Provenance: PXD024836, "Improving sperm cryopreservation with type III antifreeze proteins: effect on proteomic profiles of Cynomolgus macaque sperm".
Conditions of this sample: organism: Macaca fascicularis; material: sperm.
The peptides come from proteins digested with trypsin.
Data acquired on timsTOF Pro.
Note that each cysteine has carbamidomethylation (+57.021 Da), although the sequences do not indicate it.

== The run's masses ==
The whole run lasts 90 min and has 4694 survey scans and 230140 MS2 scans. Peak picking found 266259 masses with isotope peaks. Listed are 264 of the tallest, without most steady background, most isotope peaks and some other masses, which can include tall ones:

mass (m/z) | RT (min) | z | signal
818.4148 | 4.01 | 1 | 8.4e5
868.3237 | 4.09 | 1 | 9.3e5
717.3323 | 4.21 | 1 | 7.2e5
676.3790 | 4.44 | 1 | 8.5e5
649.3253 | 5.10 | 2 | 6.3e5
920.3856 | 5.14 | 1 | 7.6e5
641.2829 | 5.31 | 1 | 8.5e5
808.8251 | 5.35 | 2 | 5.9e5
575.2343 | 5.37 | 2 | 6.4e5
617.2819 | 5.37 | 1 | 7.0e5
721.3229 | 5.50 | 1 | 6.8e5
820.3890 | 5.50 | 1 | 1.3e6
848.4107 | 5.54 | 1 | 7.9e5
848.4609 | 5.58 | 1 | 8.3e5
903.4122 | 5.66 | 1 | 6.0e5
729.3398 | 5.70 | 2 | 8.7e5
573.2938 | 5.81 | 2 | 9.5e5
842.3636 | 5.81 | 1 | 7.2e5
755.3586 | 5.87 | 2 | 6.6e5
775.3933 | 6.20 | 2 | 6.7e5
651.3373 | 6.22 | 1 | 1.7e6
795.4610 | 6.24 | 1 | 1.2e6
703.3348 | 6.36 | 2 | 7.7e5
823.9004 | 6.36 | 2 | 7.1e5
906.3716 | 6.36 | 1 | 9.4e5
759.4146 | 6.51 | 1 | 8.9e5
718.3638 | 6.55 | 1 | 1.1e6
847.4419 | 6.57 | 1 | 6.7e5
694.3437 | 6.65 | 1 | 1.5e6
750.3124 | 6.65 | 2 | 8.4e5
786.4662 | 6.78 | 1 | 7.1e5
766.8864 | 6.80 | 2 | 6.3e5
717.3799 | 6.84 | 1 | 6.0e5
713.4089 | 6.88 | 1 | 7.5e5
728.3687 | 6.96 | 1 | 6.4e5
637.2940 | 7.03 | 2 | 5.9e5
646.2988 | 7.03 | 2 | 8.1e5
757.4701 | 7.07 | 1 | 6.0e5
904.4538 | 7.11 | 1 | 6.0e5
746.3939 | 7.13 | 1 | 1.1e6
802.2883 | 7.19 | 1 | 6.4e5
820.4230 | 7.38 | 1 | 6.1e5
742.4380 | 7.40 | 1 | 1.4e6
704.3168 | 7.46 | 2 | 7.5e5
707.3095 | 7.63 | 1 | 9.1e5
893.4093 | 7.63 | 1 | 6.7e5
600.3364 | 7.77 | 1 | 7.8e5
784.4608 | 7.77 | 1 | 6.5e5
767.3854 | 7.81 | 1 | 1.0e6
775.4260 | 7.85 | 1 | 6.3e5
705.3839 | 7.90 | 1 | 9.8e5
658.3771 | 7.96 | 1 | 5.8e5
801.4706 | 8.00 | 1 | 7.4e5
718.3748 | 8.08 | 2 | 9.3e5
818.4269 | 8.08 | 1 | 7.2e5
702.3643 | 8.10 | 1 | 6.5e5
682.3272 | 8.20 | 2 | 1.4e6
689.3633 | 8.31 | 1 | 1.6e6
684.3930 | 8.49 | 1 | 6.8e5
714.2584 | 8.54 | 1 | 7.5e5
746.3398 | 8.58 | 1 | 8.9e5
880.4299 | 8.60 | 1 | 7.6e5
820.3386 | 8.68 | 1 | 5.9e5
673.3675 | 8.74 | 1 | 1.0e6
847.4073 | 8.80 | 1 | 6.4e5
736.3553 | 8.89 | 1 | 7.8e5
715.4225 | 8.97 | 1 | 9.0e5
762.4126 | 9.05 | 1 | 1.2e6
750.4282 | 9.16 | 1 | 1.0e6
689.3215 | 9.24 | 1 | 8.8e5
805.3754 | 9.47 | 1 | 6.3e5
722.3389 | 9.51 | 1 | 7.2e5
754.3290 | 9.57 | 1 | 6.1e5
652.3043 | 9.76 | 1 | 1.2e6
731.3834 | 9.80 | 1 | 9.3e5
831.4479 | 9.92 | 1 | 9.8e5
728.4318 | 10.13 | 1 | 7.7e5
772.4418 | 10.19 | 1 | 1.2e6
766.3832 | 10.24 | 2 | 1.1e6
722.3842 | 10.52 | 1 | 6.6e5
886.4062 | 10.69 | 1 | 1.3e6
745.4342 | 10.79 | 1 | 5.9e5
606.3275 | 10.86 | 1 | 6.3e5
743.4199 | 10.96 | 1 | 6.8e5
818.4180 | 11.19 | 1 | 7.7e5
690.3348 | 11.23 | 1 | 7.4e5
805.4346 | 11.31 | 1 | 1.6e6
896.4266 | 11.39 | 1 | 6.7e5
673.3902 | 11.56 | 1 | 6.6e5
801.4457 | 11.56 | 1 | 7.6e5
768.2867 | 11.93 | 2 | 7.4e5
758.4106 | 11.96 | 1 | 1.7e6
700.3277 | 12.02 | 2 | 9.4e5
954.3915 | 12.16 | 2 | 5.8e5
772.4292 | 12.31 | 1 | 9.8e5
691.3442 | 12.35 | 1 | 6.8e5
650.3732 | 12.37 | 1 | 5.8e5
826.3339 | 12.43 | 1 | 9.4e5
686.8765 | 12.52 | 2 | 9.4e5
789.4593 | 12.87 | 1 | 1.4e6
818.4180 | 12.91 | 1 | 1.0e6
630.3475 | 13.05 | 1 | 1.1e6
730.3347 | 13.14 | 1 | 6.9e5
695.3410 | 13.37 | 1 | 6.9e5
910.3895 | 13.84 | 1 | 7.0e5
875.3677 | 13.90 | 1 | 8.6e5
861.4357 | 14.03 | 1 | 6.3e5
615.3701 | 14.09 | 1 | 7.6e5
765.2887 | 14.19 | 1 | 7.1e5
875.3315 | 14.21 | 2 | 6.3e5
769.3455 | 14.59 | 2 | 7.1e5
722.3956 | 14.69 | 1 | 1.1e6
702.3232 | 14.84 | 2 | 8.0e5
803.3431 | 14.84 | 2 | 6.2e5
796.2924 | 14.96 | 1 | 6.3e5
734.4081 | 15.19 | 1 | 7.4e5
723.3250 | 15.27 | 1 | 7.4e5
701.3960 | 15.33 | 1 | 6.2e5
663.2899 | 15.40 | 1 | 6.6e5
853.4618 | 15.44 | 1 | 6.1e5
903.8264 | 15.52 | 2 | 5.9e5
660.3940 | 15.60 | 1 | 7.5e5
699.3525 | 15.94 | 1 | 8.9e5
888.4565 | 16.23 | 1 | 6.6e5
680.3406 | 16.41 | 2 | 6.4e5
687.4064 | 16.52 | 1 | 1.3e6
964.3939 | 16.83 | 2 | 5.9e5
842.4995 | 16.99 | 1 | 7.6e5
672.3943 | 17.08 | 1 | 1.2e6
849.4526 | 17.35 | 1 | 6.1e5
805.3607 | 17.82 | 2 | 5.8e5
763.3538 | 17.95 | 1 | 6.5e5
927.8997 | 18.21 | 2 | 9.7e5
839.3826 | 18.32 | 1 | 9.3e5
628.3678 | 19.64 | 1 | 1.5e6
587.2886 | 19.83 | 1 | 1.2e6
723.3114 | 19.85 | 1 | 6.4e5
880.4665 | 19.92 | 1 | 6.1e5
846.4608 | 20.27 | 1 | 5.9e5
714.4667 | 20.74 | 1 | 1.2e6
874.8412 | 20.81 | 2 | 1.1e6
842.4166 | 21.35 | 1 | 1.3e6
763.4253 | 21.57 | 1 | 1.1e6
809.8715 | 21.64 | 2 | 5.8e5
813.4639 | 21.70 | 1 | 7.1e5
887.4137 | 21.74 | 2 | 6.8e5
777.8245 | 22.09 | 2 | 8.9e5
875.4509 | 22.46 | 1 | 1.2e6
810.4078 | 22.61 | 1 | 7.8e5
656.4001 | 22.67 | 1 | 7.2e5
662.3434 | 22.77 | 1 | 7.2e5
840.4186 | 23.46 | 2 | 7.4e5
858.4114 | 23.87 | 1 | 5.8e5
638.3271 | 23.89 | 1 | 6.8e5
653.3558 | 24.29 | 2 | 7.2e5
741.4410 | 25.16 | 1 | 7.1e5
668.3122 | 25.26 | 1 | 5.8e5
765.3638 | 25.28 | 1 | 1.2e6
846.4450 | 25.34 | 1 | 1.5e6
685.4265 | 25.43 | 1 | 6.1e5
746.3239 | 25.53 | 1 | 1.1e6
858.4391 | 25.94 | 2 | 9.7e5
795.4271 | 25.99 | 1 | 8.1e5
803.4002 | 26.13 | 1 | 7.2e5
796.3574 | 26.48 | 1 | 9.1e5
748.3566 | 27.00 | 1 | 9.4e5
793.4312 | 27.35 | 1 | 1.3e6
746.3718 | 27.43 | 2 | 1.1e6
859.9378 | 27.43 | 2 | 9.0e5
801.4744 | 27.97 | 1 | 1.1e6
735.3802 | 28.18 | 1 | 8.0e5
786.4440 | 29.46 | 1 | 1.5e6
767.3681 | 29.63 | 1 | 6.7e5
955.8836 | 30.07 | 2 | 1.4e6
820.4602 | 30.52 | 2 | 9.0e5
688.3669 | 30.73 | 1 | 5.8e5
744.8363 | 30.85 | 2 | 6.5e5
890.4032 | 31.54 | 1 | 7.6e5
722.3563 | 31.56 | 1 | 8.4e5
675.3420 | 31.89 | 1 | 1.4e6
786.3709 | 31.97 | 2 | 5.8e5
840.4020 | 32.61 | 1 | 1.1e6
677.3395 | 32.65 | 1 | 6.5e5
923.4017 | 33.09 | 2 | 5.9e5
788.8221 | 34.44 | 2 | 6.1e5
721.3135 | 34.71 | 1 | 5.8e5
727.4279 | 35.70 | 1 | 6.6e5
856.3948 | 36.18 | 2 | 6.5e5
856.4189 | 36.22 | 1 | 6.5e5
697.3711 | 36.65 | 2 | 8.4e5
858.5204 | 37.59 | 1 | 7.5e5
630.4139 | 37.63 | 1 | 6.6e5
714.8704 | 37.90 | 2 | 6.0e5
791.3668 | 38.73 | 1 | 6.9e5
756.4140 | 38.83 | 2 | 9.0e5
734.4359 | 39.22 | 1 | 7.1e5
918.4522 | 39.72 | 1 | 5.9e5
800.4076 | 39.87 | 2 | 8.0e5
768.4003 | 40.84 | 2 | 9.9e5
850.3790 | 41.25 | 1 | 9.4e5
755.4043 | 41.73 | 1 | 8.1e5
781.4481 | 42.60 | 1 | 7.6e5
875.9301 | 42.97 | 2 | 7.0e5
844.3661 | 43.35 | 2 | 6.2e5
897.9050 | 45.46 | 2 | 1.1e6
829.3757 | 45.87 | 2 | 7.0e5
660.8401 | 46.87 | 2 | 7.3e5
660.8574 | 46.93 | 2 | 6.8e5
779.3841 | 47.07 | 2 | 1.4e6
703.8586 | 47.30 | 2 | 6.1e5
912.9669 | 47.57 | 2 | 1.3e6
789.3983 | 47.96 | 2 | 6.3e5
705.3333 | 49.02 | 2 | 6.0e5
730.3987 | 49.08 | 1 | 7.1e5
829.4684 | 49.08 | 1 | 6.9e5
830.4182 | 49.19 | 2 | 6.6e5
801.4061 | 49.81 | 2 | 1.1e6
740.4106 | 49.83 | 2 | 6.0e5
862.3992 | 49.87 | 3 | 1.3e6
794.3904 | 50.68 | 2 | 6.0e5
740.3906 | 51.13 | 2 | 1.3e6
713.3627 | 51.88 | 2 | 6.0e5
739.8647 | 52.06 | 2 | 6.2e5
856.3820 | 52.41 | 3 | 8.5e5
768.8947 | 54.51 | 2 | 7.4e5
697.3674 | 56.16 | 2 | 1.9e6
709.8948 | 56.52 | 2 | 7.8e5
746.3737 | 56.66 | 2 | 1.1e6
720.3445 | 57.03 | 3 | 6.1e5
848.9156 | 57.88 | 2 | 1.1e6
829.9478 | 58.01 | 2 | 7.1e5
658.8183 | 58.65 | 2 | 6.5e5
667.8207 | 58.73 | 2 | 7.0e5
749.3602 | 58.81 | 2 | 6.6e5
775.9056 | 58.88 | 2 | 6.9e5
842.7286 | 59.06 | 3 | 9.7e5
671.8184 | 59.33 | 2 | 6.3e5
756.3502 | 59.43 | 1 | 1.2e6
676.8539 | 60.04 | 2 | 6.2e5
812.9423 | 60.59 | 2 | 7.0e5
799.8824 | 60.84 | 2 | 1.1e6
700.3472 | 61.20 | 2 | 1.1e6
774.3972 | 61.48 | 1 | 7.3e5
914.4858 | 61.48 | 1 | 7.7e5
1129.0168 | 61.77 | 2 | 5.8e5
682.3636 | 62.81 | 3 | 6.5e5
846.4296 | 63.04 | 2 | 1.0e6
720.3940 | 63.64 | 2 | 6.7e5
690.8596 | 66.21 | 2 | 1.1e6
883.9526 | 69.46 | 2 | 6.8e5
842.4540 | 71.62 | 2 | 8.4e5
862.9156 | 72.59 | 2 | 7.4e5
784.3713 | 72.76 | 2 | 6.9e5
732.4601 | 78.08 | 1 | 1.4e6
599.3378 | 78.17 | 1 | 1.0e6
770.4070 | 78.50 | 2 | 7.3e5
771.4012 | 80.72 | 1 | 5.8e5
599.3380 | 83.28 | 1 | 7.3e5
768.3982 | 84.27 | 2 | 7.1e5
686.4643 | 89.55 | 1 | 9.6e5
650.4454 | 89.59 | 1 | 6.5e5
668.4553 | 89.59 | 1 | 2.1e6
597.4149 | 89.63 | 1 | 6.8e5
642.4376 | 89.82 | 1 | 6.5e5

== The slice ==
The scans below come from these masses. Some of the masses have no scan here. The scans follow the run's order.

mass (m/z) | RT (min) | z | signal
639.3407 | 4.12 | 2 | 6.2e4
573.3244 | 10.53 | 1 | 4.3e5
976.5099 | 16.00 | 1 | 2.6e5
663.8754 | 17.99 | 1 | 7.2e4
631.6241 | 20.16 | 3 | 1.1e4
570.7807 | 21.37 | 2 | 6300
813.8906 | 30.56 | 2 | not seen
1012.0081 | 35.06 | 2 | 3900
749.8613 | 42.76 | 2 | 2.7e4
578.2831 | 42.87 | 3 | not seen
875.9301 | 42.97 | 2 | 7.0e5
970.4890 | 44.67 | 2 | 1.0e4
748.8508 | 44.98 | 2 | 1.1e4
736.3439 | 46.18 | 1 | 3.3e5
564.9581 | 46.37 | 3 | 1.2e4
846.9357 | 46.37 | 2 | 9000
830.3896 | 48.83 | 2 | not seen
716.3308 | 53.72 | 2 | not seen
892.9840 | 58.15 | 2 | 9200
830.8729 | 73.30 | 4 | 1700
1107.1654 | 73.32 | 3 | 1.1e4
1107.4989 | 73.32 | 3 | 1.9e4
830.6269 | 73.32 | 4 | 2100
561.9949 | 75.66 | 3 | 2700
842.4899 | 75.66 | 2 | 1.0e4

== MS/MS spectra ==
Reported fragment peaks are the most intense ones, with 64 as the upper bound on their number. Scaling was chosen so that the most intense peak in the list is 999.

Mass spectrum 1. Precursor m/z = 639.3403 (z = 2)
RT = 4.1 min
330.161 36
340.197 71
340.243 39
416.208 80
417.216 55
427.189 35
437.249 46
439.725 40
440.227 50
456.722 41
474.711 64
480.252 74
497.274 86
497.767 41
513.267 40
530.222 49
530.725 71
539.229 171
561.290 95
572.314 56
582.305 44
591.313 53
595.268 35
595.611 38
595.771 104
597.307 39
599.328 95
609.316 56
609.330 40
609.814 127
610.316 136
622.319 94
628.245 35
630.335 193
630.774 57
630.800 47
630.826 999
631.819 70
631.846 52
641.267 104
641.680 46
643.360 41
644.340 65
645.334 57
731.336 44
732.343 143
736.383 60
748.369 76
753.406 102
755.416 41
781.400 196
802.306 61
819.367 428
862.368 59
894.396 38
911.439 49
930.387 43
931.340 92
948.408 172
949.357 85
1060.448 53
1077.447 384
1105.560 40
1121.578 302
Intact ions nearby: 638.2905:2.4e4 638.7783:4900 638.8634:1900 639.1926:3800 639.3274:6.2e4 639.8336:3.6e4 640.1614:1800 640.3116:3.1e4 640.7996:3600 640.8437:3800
Matched peaks: [(497.274, "y5"), (748.369, "y7"), (911.439, "y8"), (1121.578, "y10"), (561.290, "y10++"), (644.340, "b5"), (781.400, "b6"), (439.725, "b7++"), (480.252, "y5-NH3"), (731.336, "y7-NH3"), (894.396, "y8-NH3"), (513.267, "b4-NH3"), (753.406, "a6"), (630.335, "p-H2O++"), (630.826, "p-NH3++")]
Interpretation: RPLYNHPAGPR - tentative, 45%

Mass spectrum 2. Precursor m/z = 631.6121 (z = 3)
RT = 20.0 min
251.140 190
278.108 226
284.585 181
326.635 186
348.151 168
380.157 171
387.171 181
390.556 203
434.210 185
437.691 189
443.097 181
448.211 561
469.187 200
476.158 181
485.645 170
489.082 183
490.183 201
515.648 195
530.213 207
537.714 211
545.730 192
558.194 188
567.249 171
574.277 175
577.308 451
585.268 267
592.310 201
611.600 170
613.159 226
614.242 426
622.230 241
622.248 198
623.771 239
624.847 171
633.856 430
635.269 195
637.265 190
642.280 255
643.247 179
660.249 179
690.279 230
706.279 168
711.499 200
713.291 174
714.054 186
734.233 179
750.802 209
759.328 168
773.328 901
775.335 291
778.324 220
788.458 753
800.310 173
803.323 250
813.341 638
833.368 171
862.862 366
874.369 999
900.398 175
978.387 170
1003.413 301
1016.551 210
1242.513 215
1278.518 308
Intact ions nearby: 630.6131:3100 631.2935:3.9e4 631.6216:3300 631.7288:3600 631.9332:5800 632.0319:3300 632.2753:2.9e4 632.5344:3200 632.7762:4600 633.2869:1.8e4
Matched peaks: [(448.211, "y4"), (585.268, "y5"), (642.280, "y6"), (773.328, "y7"), (387.171, "y7++"), (874.369, "y8"), (437.691, "y8++"), (1003.413, "y9"), (545.730, "y10++"), (1278.518, "y12"), (713.291, "y13++"), (813.341, "y15++"), (862.862, "y16++"), (567.249, "y5-H2O"), (348.151, "int AEF")]
Interpretation: PAVAEFSTSETMGHSADR - good, 90%

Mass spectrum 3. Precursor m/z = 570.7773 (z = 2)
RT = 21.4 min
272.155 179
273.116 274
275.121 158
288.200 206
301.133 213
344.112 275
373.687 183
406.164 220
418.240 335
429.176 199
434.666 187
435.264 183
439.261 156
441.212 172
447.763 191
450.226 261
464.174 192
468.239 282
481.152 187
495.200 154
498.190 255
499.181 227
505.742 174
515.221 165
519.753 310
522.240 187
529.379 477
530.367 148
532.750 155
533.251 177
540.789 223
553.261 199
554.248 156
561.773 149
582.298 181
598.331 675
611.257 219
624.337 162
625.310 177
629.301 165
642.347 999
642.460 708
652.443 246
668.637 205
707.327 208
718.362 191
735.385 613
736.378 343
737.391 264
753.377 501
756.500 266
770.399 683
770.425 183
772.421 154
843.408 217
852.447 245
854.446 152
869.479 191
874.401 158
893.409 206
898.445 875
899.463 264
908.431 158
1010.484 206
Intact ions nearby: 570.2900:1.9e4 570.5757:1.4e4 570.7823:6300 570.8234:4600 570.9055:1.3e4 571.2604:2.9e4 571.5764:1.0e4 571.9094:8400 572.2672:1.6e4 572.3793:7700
Matched peaks: [(288.200, "y2"), (435.264, "y3"), (598.331, "y4"), (735.385, "y5"), (898.445, "y6"), (406.164, "b3"), (418.240, "y3-NH3"), (718.362, "y5-NH3"), (441.212, "y6-NH3++"), (561.773, "p-H2O++"), (611.257, "int YHYF")]
Interpretation: NQYHYFLR - firm, 98%

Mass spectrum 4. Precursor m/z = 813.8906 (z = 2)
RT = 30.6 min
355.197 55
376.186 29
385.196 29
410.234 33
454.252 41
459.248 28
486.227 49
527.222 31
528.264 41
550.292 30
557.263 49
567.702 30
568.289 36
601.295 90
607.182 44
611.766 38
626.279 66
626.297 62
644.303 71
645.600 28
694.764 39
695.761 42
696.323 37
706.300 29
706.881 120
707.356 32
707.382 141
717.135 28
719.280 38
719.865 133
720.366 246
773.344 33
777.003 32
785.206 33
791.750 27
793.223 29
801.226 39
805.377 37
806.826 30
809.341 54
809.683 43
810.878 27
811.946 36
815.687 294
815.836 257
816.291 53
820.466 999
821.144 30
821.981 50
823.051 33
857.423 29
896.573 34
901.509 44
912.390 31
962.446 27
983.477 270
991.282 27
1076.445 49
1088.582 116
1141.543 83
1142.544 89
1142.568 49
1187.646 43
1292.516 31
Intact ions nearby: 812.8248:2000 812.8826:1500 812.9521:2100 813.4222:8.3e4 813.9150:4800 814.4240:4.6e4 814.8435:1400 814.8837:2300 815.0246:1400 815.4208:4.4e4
Matched peaks: [(376.186, "y3"), (601.295, "y5"), (773.344, "y7"), (983.477, "y9"), (1141.543, "y11"), (719.865, "y14++"), (486.227, "b5"), (644.303, "b7"), (626.297, "b7-H2O"), (805.377, "p-NH3++"), (1142.544, "y11 13C")]
Interpretation: GMPTVSAPIGDPQSNR - fair, 75%

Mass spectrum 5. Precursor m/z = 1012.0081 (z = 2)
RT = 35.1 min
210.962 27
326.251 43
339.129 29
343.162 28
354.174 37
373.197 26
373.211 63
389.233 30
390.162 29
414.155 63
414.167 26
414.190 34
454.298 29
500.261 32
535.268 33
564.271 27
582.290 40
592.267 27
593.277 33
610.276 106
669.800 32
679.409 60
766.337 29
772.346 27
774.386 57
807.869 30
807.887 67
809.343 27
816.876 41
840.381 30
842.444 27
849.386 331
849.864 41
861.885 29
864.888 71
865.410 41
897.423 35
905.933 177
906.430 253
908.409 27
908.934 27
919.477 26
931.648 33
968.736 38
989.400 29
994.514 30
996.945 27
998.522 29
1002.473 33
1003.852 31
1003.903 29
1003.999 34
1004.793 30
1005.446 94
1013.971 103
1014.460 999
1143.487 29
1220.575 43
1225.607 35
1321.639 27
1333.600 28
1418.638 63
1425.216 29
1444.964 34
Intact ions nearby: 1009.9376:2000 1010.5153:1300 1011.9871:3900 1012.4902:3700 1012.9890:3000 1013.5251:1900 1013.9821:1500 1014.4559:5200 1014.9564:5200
Matched peaks: [(373.211, "y3"), (500.261, "y9++"), (849.386, "y16++"), (905.933, "y17++"), (679.409, "b7"), (1321.639, "b13"), (840.381, "y16-H2O++"), (897.423, "y17-NH3++"), (906.430, "y17++ 13C")]
Interpretation: VILPAGQTEDAEPISEPEK - good, 90%

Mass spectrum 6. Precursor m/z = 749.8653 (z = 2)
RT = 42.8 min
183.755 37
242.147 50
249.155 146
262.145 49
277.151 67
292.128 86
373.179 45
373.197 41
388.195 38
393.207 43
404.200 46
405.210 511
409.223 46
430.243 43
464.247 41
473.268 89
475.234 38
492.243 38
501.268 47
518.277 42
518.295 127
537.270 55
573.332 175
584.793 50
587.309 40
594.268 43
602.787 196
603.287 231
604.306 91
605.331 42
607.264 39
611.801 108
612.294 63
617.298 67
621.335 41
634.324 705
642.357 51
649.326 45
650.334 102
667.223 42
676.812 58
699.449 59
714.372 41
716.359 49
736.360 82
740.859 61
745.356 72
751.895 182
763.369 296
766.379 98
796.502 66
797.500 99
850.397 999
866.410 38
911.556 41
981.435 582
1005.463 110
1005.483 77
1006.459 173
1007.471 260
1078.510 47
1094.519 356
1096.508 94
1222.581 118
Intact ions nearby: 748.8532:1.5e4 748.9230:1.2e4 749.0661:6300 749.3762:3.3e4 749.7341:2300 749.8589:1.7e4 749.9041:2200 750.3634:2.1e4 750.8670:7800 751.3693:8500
Matched peaks: [(262.145, "y2"), (409.223, "y3"), (537.270, "y4"), (634.324, "y5"), (763.369, "y6"), (850.397, "y7"), (981.435, "y8"), (1094.519, "y9"), (1222.581, "y10"), (611.801, "y10++"), (277.151, "b2"), (405.210, "b3"), (518.295, "b4"), (649.326, "b5"), (736.360, "b6"), (617.298, "y5-NH3"), (745.356, "y6-H2O"), (373.179, "y6-H2O++"), (602.787, "y10-H2O++"), (603.287, "y10-NH3++"), (501.268, "b4-NH3"), (249.155, "a2"), (621.335, "a5"), (740.859, "p-H2O++"), (242.147, "int QL"), (292.128, "int YQ")]
Interpretation: LYQLMSEPQFSR - firm, 99%

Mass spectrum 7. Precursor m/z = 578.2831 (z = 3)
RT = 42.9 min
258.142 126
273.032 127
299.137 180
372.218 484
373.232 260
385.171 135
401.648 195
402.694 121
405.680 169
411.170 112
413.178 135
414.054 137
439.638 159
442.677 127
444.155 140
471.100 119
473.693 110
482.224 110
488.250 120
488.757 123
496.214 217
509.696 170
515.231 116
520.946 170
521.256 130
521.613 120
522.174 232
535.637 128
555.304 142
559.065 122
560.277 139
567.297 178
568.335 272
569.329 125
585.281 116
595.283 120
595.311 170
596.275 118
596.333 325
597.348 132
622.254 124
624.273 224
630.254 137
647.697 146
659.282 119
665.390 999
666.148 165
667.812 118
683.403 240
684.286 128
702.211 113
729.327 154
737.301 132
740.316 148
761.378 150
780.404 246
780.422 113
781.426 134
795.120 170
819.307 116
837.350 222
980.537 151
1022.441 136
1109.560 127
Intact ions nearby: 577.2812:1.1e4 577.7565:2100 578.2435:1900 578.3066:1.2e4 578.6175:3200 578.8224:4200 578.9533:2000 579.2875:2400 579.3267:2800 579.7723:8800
Matched peaks: [(372.218, "y3"), (568.335, "y5"), (665.390, "y6"), (780.422, "y7"), (980.537, "y9"), (1109.560, "y10"), (555.304, "y10++"), (761.378, "y13++"), (624.273, "b5"), (258.142, "y2-NH3"), (837.350, "b7-NH3"), (596.275, "a5"), (413.178, "int EPW"), (740.316, "int PEPWET")]
Interpretation: NPEPWETVDPT(-h2o)IPQK - fair, 65%; NPEPWETVD(-h2o)PTIPQK - speculative, 15%; NPEPWET(-h2o)VDPTIPQK - speculative, 5%
These differ only in where the modification sits.

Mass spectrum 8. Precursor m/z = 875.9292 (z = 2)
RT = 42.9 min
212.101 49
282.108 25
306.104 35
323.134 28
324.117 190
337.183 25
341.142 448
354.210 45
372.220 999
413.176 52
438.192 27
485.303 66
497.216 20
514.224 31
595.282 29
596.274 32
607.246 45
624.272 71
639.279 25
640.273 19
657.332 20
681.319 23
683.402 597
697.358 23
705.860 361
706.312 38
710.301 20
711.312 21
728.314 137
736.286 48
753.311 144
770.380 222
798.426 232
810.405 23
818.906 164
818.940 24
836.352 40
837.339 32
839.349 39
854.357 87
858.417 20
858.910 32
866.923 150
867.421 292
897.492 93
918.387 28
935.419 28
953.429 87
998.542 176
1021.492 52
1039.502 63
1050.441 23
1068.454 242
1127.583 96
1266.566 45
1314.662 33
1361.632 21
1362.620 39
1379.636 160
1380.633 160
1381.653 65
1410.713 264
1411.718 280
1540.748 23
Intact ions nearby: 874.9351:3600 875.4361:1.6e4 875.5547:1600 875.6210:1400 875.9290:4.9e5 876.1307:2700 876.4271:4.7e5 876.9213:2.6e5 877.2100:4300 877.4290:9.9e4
Matched peaks: [(372.220, "y3"), (485.303, "y4"), (683.402, "y6"), (798.426, "y7"), (897.492, "y8"), (998.542, "y9"), (1127.583, "y10"), (657.332, "y11++"), (1410.713, "y12"), (705.860, "y12++"), (770.380, "y13++"), (818.906, "y14++"), (212.101, "b2"), (341.142, "b3"), (438.192, "b4"), (624.272, "b5"), (753.311, "b6"), (854.357, "b7"), (953.429, "b8"), (1068.454, "b9"), (1379.636, "b12"), (354.210, "y3-H2O"), (323.134, "b3-H2O"), (324.117, "b3-NH3"), (607.246, "b5-NH3"), (736.286, "b6-NH3"), (836.352, "b7-H2O"), (837.339, "b7-NH3"), (935.419, "b8-H2O"), (1050.441, "b9-H2O"), (1361.632, "b12-H2O"), (596.274, "a5"), (866.923, "p-H2O++"), (867.421, "p-NH3++"), (413.176, "int EPW"), (514.224, "int PWET"), (728.314, "int PWETVD"), (1380.633, "b12 13C"), (1411.718, "y12 13C")]
Interpretation: NPEPWETVDPTIPQK - firm, 99%

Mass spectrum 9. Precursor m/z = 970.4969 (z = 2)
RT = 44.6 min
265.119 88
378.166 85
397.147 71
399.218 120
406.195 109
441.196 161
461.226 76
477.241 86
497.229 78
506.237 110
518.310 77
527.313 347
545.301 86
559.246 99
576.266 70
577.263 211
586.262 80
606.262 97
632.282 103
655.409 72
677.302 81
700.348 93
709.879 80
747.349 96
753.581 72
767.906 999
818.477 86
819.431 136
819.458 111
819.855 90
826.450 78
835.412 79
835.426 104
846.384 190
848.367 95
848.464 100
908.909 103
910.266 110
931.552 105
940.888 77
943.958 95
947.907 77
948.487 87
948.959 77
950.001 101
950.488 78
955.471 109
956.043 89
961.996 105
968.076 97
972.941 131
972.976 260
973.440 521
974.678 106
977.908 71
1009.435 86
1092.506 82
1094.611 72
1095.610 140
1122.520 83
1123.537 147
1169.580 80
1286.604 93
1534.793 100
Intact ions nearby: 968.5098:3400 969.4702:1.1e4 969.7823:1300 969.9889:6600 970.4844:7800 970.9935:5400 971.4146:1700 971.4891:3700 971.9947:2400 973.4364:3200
Matched peaks: [(527.313, "y5"), (655.409, "y6"), (818.477, "y7"), (931.552, "y8"), (1094.611, "y9"), (1534.793, "y13"), (767.906, "y13++"), (406.195, "b3"), (632.282, "b5"), (846.384, "b7"), (1009.435, "b8"), (1122.520, "b9"), (747.349, "b12-NH3++"), (265.119, "a2"), (961.996, "p-NH3++"), (441.196, "int PEDV")]
Interpretation: EYIPEDVYIYKPPVSK - good, 90%

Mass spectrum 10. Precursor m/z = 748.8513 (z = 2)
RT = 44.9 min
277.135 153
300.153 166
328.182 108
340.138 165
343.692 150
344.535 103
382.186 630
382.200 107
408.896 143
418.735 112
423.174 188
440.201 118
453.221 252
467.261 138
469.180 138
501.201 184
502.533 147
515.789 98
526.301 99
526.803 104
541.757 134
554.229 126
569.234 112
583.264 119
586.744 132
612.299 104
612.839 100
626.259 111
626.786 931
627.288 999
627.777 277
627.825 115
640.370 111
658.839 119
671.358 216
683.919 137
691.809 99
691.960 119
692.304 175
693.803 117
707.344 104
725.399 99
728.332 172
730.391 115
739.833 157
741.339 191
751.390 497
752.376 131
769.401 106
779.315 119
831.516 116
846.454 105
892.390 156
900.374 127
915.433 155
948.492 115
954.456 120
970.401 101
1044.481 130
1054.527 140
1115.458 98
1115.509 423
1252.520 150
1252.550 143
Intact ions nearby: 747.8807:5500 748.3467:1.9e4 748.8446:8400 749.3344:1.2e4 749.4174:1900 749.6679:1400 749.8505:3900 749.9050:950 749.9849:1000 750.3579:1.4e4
Matched peaks: [(752.376, "y6"), (915.433, "y7"), (1044.481, "y8"), (1115.509, "y9"), (1252.550, "y10"), (626.786, "y10++"), (692.304, "y11++"), (382.186, "b3"), (453.221, "b4"), (892.390, "b7"), (569.234, "b9++"), (626.259, "b10++"), (739.833, "p-H2O++"), (340.138, "int MHA"), (469.180, "int MHAE"), (501.201, "int HAEY"), (627.288, "y10++ 13C")]
Interpretation: LMHAEYFMNNVK - firm, 99%

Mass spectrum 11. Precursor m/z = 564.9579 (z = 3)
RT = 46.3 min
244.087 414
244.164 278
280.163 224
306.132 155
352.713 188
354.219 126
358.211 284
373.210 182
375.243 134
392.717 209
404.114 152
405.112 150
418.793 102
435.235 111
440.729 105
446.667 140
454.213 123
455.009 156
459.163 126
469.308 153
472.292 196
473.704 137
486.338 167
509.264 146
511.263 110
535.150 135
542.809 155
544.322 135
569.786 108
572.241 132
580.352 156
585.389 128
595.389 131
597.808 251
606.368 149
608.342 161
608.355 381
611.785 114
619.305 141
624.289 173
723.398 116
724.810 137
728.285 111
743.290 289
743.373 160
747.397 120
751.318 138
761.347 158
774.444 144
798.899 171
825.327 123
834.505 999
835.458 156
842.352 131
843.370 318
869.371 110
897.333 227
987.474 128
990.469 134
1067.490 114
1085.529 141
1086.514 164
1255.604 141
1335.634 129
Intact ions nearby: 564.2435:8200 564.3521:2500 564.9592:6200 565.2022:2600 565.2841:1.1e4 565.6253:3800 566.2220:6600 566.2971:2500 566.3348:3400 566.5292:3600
Matched peaks: [(244.164, "y2"), (761.347, "y6"), (1085.529, "y9"), (358.211, "b3"), (608.355, "b5")]
Interpretation: PLFLHPLNECEVPK - tentative, 55%

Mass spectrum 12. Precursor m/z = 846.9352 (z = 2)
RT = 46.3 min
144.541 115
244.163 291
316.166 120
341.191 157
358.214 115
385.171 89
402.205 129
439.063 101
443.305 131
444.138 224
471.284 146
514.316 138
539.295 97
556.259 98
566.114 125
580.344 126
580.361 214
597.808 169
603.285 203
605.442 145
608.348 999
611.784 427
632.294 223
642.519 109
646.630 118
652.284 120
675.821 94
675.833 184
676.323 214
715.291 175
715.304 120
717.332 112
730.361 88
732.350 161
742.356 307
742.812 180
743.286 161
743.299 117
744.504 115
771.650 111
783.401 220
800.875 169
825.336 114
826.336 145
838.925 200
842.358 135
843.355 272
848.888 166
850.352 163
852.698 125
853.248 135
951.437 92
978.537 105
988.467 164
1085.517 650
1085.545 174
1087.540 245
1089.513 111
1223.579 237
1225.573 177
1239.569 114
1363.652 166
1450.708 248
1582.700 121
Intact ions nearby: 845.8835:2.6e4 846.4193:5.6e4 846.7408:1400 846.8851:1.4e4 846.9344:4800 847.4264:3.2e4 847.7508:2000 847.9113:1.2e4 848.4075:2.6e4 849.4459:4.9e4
Matched peaks: [(244.163, "y2"), (988.467, "y8"), (1085.517, "y9"), (608.348, "b5"), (675.821, "b11++"), (743.299, "int PLNECE")]
Interpretation: PLFLHPLNECEVPK - good, 90%

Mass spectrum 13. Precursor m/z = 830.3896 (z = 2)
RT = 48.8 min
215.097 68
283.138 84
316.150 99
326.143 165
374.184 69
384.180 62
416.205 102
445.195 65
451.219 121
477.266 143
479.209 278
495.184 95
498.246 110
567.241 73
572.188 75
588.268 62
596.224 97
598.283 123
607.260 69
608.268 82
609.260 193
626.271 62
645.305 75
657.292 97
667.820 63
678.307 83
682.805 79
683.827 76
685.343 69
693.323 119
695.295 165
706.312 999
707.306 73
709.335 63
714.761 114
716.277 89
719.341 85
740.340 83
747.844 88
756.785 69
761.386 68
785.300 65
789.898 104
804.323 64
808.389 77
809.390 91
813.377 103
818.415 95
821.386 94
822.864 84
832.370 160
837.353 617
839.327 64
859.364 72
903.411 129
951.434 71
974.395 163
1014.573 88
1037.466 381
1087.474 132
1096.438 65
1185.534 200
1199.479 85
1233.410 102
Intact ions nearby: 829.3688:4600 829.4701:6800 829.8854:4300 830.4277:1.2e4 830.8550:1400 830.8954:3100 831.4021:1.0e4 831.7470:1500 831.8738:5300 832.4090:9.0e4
Matched peaks: [(477.266, "y4"), (761.386, "y6"), (818.415, "y7"), (667.820, "y12++"), (326.143, "b3"), (657.292, "b6"), (747.844, "b14++"), (709.335, "y13-H2O++"), (384.180, "b7-H2O++"), (682.805, "b13-NH3++"), (821.386, "p-H2O++")]
Interpretation: SHTPFSQGGHFPTIF - fair, 65%

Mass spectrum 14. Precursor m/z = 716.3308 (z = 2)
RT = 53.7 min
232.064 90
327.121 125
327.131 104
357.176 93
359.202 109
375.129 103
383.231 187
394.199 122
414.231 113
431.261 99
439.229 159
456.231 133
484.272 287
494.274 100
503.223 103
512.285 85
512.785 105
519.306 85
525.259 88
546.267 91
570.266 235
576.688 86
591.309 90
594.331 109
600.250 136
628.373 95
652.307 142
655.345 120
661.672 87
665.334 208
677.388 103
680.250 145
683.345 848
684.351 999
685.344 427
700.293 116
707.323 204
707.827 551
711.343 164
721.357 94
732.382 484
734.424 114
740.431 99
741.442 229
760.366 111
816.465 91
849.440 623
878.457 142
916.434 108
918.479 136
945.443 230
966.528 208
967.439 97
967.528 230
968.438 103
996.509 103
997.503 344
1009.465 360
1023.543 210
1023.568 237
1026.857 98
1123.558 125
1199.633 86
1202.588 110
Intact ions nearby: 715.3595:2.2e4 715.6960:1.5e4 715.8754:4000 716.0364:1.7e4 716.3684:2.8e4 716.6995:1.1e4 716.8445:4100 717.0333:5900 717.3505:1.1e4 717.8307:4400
Matched peaks: [(431.261, "y4"), (677.388, "y6"), (734.424, "y7"), (849.440, "y8"), (996.509, "y9"), (652.307, "y11++"), (414.231, "y4-NH3"), (359.202, "y7-NH3++"), (680.250, "b5-H2O"), (707.323, "p-H2O++"), (707.827, "p-NH3++")]
Interpretation: QCFFN(deam)GVFLGNK - firm, 98%

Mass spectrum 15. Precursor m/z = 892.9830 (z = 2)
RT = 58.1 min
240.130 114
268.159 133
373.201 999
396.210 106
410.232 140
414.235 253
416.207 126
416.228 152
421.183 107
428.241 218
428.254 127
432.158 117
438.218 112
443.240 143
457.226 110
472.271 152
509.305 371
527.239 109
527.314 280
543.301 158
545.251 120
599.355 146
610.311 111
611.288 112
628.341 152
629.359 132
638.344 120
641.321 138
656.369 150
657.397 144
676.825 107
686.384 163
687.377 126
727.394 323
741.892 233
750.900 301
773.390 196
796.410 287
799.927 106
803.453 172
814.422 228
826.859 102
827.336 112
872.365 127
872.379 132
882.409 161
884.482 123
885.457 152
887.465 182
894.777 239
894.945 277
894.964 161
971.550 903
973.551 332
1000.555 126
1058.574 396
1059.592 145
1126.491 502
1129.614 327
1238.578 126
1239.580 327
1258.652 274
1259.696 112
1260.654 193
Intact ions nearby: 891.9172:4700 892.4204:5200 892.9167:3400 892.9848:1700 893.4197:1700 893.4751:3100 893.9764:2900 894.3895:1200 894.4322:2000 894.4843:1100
Matched peaks: [(373.201, "y3"), (472.271, "y4"), (543.301, "y5"), (803.453, "y7"), (971.550, "y9"), (1058.574, "y10"), (1129.614, "y11"), (1258.652, "y12"), (686.384, "y13++"), (799.927, "y15++"), (414.235, "b4"), (527.314, "b5"), (656.369, "b6"), (727.394, "b7"), (814.422, "b8"), (741.892, "y14-NH3++"), (268.159, "b3-H2O"), (509.305, "b5-H2O"), (638.344, "b6-H2O"), (796.410, "b8-H2O"), (884.482, "p-NH3++")]
Interpretation: VSVQLEASPAFLAVPEK - firm, 99%

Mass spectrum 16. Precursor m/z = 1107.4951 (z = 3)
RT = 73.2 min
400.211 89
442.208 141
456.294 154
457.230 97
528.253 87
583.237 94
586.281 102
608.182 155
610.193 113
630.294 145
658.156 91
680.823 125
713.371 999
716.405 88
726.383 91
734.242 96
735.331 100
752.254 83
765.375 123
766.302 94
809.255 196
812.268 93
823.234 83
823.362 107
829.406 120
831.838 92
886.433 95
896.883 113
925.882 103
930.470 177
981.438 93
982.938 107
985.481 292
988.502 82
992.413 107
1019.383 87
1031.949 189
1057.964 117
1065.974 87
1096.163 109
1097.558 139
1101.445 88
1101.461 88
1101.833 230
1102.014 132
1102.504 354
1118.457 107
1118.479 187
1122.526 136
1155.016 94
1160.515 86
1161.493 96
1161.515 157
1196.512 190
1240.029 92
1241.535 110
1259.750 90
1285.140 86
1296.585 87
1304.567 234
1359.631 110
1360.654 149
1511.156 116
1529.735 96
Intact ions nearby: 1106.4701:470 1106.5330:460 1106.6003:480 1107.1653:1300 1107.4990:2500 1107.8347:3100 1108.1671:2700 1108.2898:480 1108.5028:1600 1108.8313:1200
Matched peaks: [(456.294, "y4"), (713.371, "y6"), (985.481, "y9"), (586.281, "y10++"), (1359.631, "y12"), (1529.735, "y14"), (765.375, "y14++"), (886.433, "y16++"), (1102.014, "y20++"), (1285.140, "y24++"), (608.182, "b6"), (752.254, "b8"), (809.255, "b9"), (1019.383, "b11"), (1118.479, "b12"), (734.242, "b8-H2O"), (1101.833, "p-NH3+++"), (442.208, "int PCAL")]
Interpretation: STCSGDSGGPLVCDGVLQ(deam)GITSWGSQPCALPR - fair, 70%; STCSGDSGGPLVCDGVLQGITSWGSQPCALPR as its M+1 isotope - speculative, 10%
A deamidated peptide is hard to tell from a heavier isotope of the unmodified one.

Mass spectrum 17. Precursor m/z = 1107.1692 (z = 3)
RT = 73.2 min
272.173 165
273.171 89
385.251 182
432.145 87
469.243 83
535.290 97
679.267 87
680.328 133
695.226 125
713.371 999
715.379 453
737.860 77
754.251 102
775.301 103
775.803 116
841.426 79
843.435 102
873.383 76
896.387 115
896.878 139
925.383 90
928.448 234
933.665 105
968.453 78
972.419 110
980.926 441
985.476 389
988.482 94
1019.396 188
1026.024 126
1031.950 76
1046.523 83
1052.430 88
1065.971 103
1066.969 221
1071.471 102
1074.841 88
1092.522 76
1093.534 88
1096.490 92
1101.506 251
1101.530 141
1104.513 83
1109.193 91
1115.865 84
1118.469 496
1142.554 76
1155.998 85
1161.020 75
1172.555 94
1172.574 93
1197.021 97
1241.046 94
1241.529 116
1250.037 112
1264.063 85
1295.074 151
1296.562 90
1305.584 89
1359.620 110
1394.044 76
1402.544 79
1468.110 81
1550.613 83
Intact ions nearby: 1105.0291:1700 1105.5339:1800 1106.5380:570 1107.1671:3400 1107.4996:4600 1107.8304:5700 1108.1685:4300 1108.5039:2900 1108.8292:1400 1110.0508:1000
Matched peaks: [(272.173, "y2"), (385.251, "y3"), (713.371, "y6"), (841.426, "y7"), (928.448, "y8"), (985.476, "y9"), (1359.620, "y12"), (680.328, "y12++"), (1101.530, "y20++"), (695.226, "b7"), (1019.396, "b11"), (1118.469, "b12"), (968.453, "y9-NH3"), (1092.522, "y20-H2O++"), (1142.554, "y21-NH3++"), (1101.506, "p-NH3+++")]
Interpretation: STCSGDSGGPLVCDGVLQGITSWGSQPCALPR - good, 90%

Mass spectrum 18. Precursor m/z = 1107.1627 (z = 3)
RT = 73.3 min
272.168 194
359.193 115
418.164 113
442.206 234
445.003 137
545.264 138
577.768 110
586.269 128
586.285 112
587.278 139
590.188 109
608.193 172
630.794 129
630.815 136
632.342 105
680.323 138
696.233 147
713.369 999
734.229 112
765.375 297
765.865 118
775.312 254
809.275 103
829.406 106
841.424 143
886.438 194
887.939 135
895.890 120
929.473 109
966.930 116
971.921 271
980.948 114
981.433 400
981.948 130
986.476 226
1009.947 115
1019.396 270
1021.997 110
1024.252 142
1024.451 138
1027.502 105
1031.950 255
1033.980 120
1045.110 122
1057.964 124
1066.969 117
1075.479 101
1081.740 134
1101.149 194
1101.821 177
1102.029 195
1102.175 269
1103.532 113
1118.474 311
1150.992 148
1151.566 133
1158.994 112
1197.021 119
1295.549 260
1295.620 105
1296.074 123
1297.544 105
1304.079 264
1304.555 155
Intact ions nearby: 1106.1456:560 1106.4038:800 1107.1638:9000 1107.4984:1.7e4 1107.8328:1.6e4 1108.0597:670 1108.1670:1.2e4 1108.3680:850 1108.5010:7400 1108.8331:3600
Same precursor as scan 17 and at about the same time. Shared peaks include scan 17's b11, b12, y2, y6, y7 and y12++.
Matched peaks: [(272.168, "y2"), (713.369, "y6"), (841.424, "y7"), (586.285, "y10++"), (680.323, "y12++"), (765.375, "y14++"), (829.406, "y15++"), (608.193, "b6"), (809.275, "b9"), (1019.396, "b11"), (1118.474, "b12"), (577.768, "y10-NH3++"), (590.188, "b6-H2O"), (734.229, "b8-H2O"), (1101.149, "p-H2O+++"), (359.193, "int GITS"), (442.206, "int PCAL")]
Interpretation: STCSGDSGGPLVCDGVLQGITSWGSQPCALPR - good, 90%

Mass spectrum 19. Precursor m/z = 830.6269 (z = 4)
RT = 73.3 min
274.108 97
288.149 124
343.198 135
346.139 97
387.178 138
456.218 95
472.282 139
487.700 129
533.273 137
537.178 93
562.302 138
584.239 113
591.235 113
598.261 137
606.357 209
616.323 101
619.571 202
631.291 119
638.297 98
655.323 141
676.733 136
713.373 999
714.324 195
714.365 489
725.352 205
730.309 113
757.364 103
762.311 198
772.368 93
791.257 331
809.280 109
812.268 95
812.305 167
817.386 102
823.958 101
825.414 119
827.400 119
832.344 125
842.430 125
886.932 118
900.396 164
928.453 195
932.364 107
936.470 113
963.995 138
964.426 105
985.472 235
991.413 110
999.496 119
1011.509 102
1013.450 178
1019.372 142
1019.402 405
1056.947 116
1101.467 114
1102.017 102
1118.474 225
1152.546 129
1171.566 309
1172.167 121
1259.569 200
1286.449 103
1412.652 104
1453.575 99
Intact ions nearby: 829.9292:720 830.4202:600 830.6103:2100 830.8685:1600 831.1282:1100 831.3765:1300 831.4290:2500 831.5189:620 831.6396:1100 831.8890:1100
The same neutral mass as scan 17, in a different charge state and at about the same time. Shared peaks include that scan's b11, b12, y6, y8 and y9.
Matched peaks: [(616.323, "y5"), (713.373, "y6"), (928.453, "y8"), (985.472, "y9"), (1171.566, "y10"), (963.995, "y18++"), (809.280, "b9"), (1019.402, "b11"), (1118.474, "b12"), (456.218, "y8-NH3++"), (791.257, "b9-H2O"), (991.413, "a11")]
Interpretation: STCSGDSGGPLVCDGVLQGITSWGSQPCALPR - good, 90%

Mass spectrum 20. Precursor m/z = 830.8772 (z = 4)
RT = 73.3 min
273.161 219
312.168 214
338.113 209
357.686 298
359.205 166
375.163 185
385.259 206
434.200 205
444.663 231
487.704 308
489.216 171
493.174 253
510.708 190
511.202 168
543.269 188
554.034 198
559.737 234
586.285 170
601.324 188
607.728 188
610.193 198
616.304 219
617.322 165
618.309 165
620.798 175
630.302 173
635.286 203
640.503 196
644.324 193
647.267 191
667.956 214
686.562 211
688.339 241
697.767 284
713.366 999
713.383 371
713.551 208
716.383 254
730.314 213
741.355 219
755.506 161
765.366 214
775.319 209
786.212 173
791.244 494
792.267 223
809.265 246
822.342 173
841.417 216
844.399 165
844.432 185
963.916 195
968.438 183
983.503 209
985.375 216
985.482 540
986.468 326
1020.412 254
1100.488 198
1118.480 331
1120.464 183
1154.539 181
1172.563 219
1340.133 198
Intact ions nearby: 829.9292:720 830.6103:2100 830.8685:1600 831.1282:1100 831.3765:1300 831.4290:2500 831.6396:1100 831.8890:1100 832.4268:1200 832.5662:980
Matched peaks: [(385.259, "y3"), (713.383, "y6"), (985.482, "y9"), (586.285, "y10++"), (765.366, "y14++"), (493.174, "b5"), (809.265, "b9"), (1118.480, "b12"), (1154.539, "y10-NH3"), (620.798, "y11-H2O++"), (1100.488, "b12-H2O")]
Interpretation: STCSGDSGGPLVCDGVLQGITSWGSQPCALPR as its M+1 isotope - good, 85%

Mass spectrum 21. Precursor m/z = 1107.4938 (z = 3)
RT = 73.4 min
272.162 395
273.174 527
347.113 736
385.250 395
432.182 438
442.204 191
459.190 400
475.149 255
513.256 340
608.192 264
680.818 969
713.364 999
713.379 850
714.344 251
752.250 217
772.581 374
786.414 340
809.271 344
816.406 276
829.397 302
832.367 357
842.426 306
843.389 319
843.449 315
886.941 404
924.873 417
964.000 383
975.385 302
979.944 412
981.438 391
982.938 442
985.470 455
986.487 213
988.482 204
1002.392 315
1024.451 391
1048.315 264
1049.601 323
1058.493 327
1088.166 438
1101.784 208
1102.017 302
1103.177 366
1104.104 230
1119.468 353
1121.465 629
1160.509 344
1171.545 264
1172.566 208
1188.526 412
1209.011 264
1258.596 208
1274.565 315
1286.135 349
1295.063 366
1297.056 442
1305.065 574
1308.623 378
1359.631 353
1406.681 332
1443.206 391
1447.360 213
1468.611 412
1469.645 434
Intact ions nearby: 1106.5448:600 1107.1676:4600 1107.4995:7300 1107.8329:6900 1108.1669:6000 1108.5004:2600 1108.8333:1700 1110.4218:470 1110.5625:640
Matched peaks: [(385.250, "y3"), (713.379, "y6"), (842.426, "y7"), (986.487, "y9"), (1172.566, "y10"), (680.818, "y12++"), (1102.017, "y20++"), (1443.206, "y28++"), (608.192, "b6"), (752.250, "b8"), (809.271, "b9")]
Interpretation: STCSGDSGGPLVCDGVLQGITSWGSQ(deam)PCALPR - tentative, 40%; STCSGDSGGPLVCDGVLQ(deam)GITSWGSQPCALPR - speculative, 35%; STCSGDSGGPLVCDGVLQGITSWGSQPCALPR as its M+1 isotope - speculative, 5%

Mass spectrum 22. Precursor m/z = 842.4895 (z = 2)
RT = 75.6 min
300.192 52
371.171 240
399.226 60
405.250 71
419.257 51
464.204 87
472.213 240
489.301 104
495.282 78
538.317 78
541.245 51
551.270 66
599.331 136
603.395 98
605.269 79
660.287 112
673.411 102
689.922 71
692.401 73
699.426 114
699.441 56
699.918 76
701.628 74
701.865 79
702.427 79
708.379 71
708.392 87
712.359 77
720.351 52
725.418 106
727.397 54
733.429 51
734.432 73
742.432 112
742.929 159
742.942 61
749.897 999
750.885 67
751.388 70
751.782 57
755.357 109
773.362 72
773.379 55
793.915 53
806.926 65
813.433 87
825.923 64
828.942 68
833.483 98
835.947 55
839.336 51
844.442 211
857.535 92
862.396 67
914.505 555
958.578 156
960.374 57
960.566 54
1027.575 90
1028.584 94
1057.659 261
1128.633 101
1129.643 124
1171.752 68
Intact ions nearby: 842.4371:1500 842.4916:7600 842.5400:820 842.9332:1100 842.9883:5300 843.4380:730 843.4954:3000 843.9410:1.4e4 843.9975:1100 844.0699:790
Matched peaks: [(489.301, "y5"), (673.411, "y7"), (857.535, "y9"), (958.578, "y10"), (1057.659, "y11"), (742.432, "y15++"), (689.922, "y14-H2O++"), (733.429, "y15-H2O++"), (708.392, "b7-H2O"), (833.483, "p-H2O++"), (742.929, "y15++ 13C")]
Interpretation: VTSPEIVTALAIAGTLK - good, 90%

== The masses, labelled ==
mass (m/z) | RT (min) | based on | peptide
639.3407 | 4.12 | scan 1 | RPLYNHPAGPR (only a guess)
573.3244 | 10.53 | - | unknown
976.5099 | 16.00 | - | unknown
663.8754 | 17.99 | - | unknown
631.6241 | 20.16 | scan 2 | PAVAEFSTSETMGHSADR
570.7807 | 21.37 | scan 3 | NQYHYFLR
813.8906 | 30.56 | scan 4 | GMPTVSAPIGDPQSNR (uncertain)
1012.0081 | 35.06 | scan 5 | VILPAGQTEDAEPISEPEK
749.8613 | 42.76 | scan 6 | LYQLMSEPQFSR
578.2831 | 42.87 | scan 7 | NPEPWETVDPT(-h2o)IPQK (site uncertain)
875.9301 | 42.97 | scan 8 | NPEPWETVDPTIPQK
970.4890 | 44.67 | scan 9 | EYIPEDVYIYKPPVSK
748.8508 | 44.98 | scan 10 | LMHAEYFMNNVK
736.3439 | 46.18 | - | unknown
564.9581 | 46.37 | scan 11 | PLFLHPLNECEVPK (uncertain)
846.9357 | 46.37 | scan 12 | PLFLHPLNECEVPK
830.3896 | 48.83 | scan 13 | SHTPFSQGGHFPTIF (uncertain)
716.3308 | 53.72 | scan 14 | QCFFN(deam)GVFLGNK
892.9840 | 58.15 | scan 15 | VSVQLEASPAFLAVPEK
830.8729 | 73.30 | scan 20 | STCSGDSGGPLVCDGVLQGITSWGSQPCALPR as its M+1 isotope
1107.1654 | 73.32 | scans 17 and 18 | STCSGDSGGPLVCDGVLQGITSWGSQPCALPR
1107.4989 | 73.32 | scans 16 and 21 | STCSGDSGGPLVCDGVLQ(deam)GITSWGSQPCALPR (uncertain)
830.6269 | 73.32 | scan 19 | STCSGDSGGPLVCDGVLQGITSWGSQPCALPR
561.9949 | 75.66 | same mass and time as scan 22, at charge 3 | VTSPEIVTALAIAGTLK
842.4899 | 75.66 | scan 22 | VTSPEIVTALAIAGTLK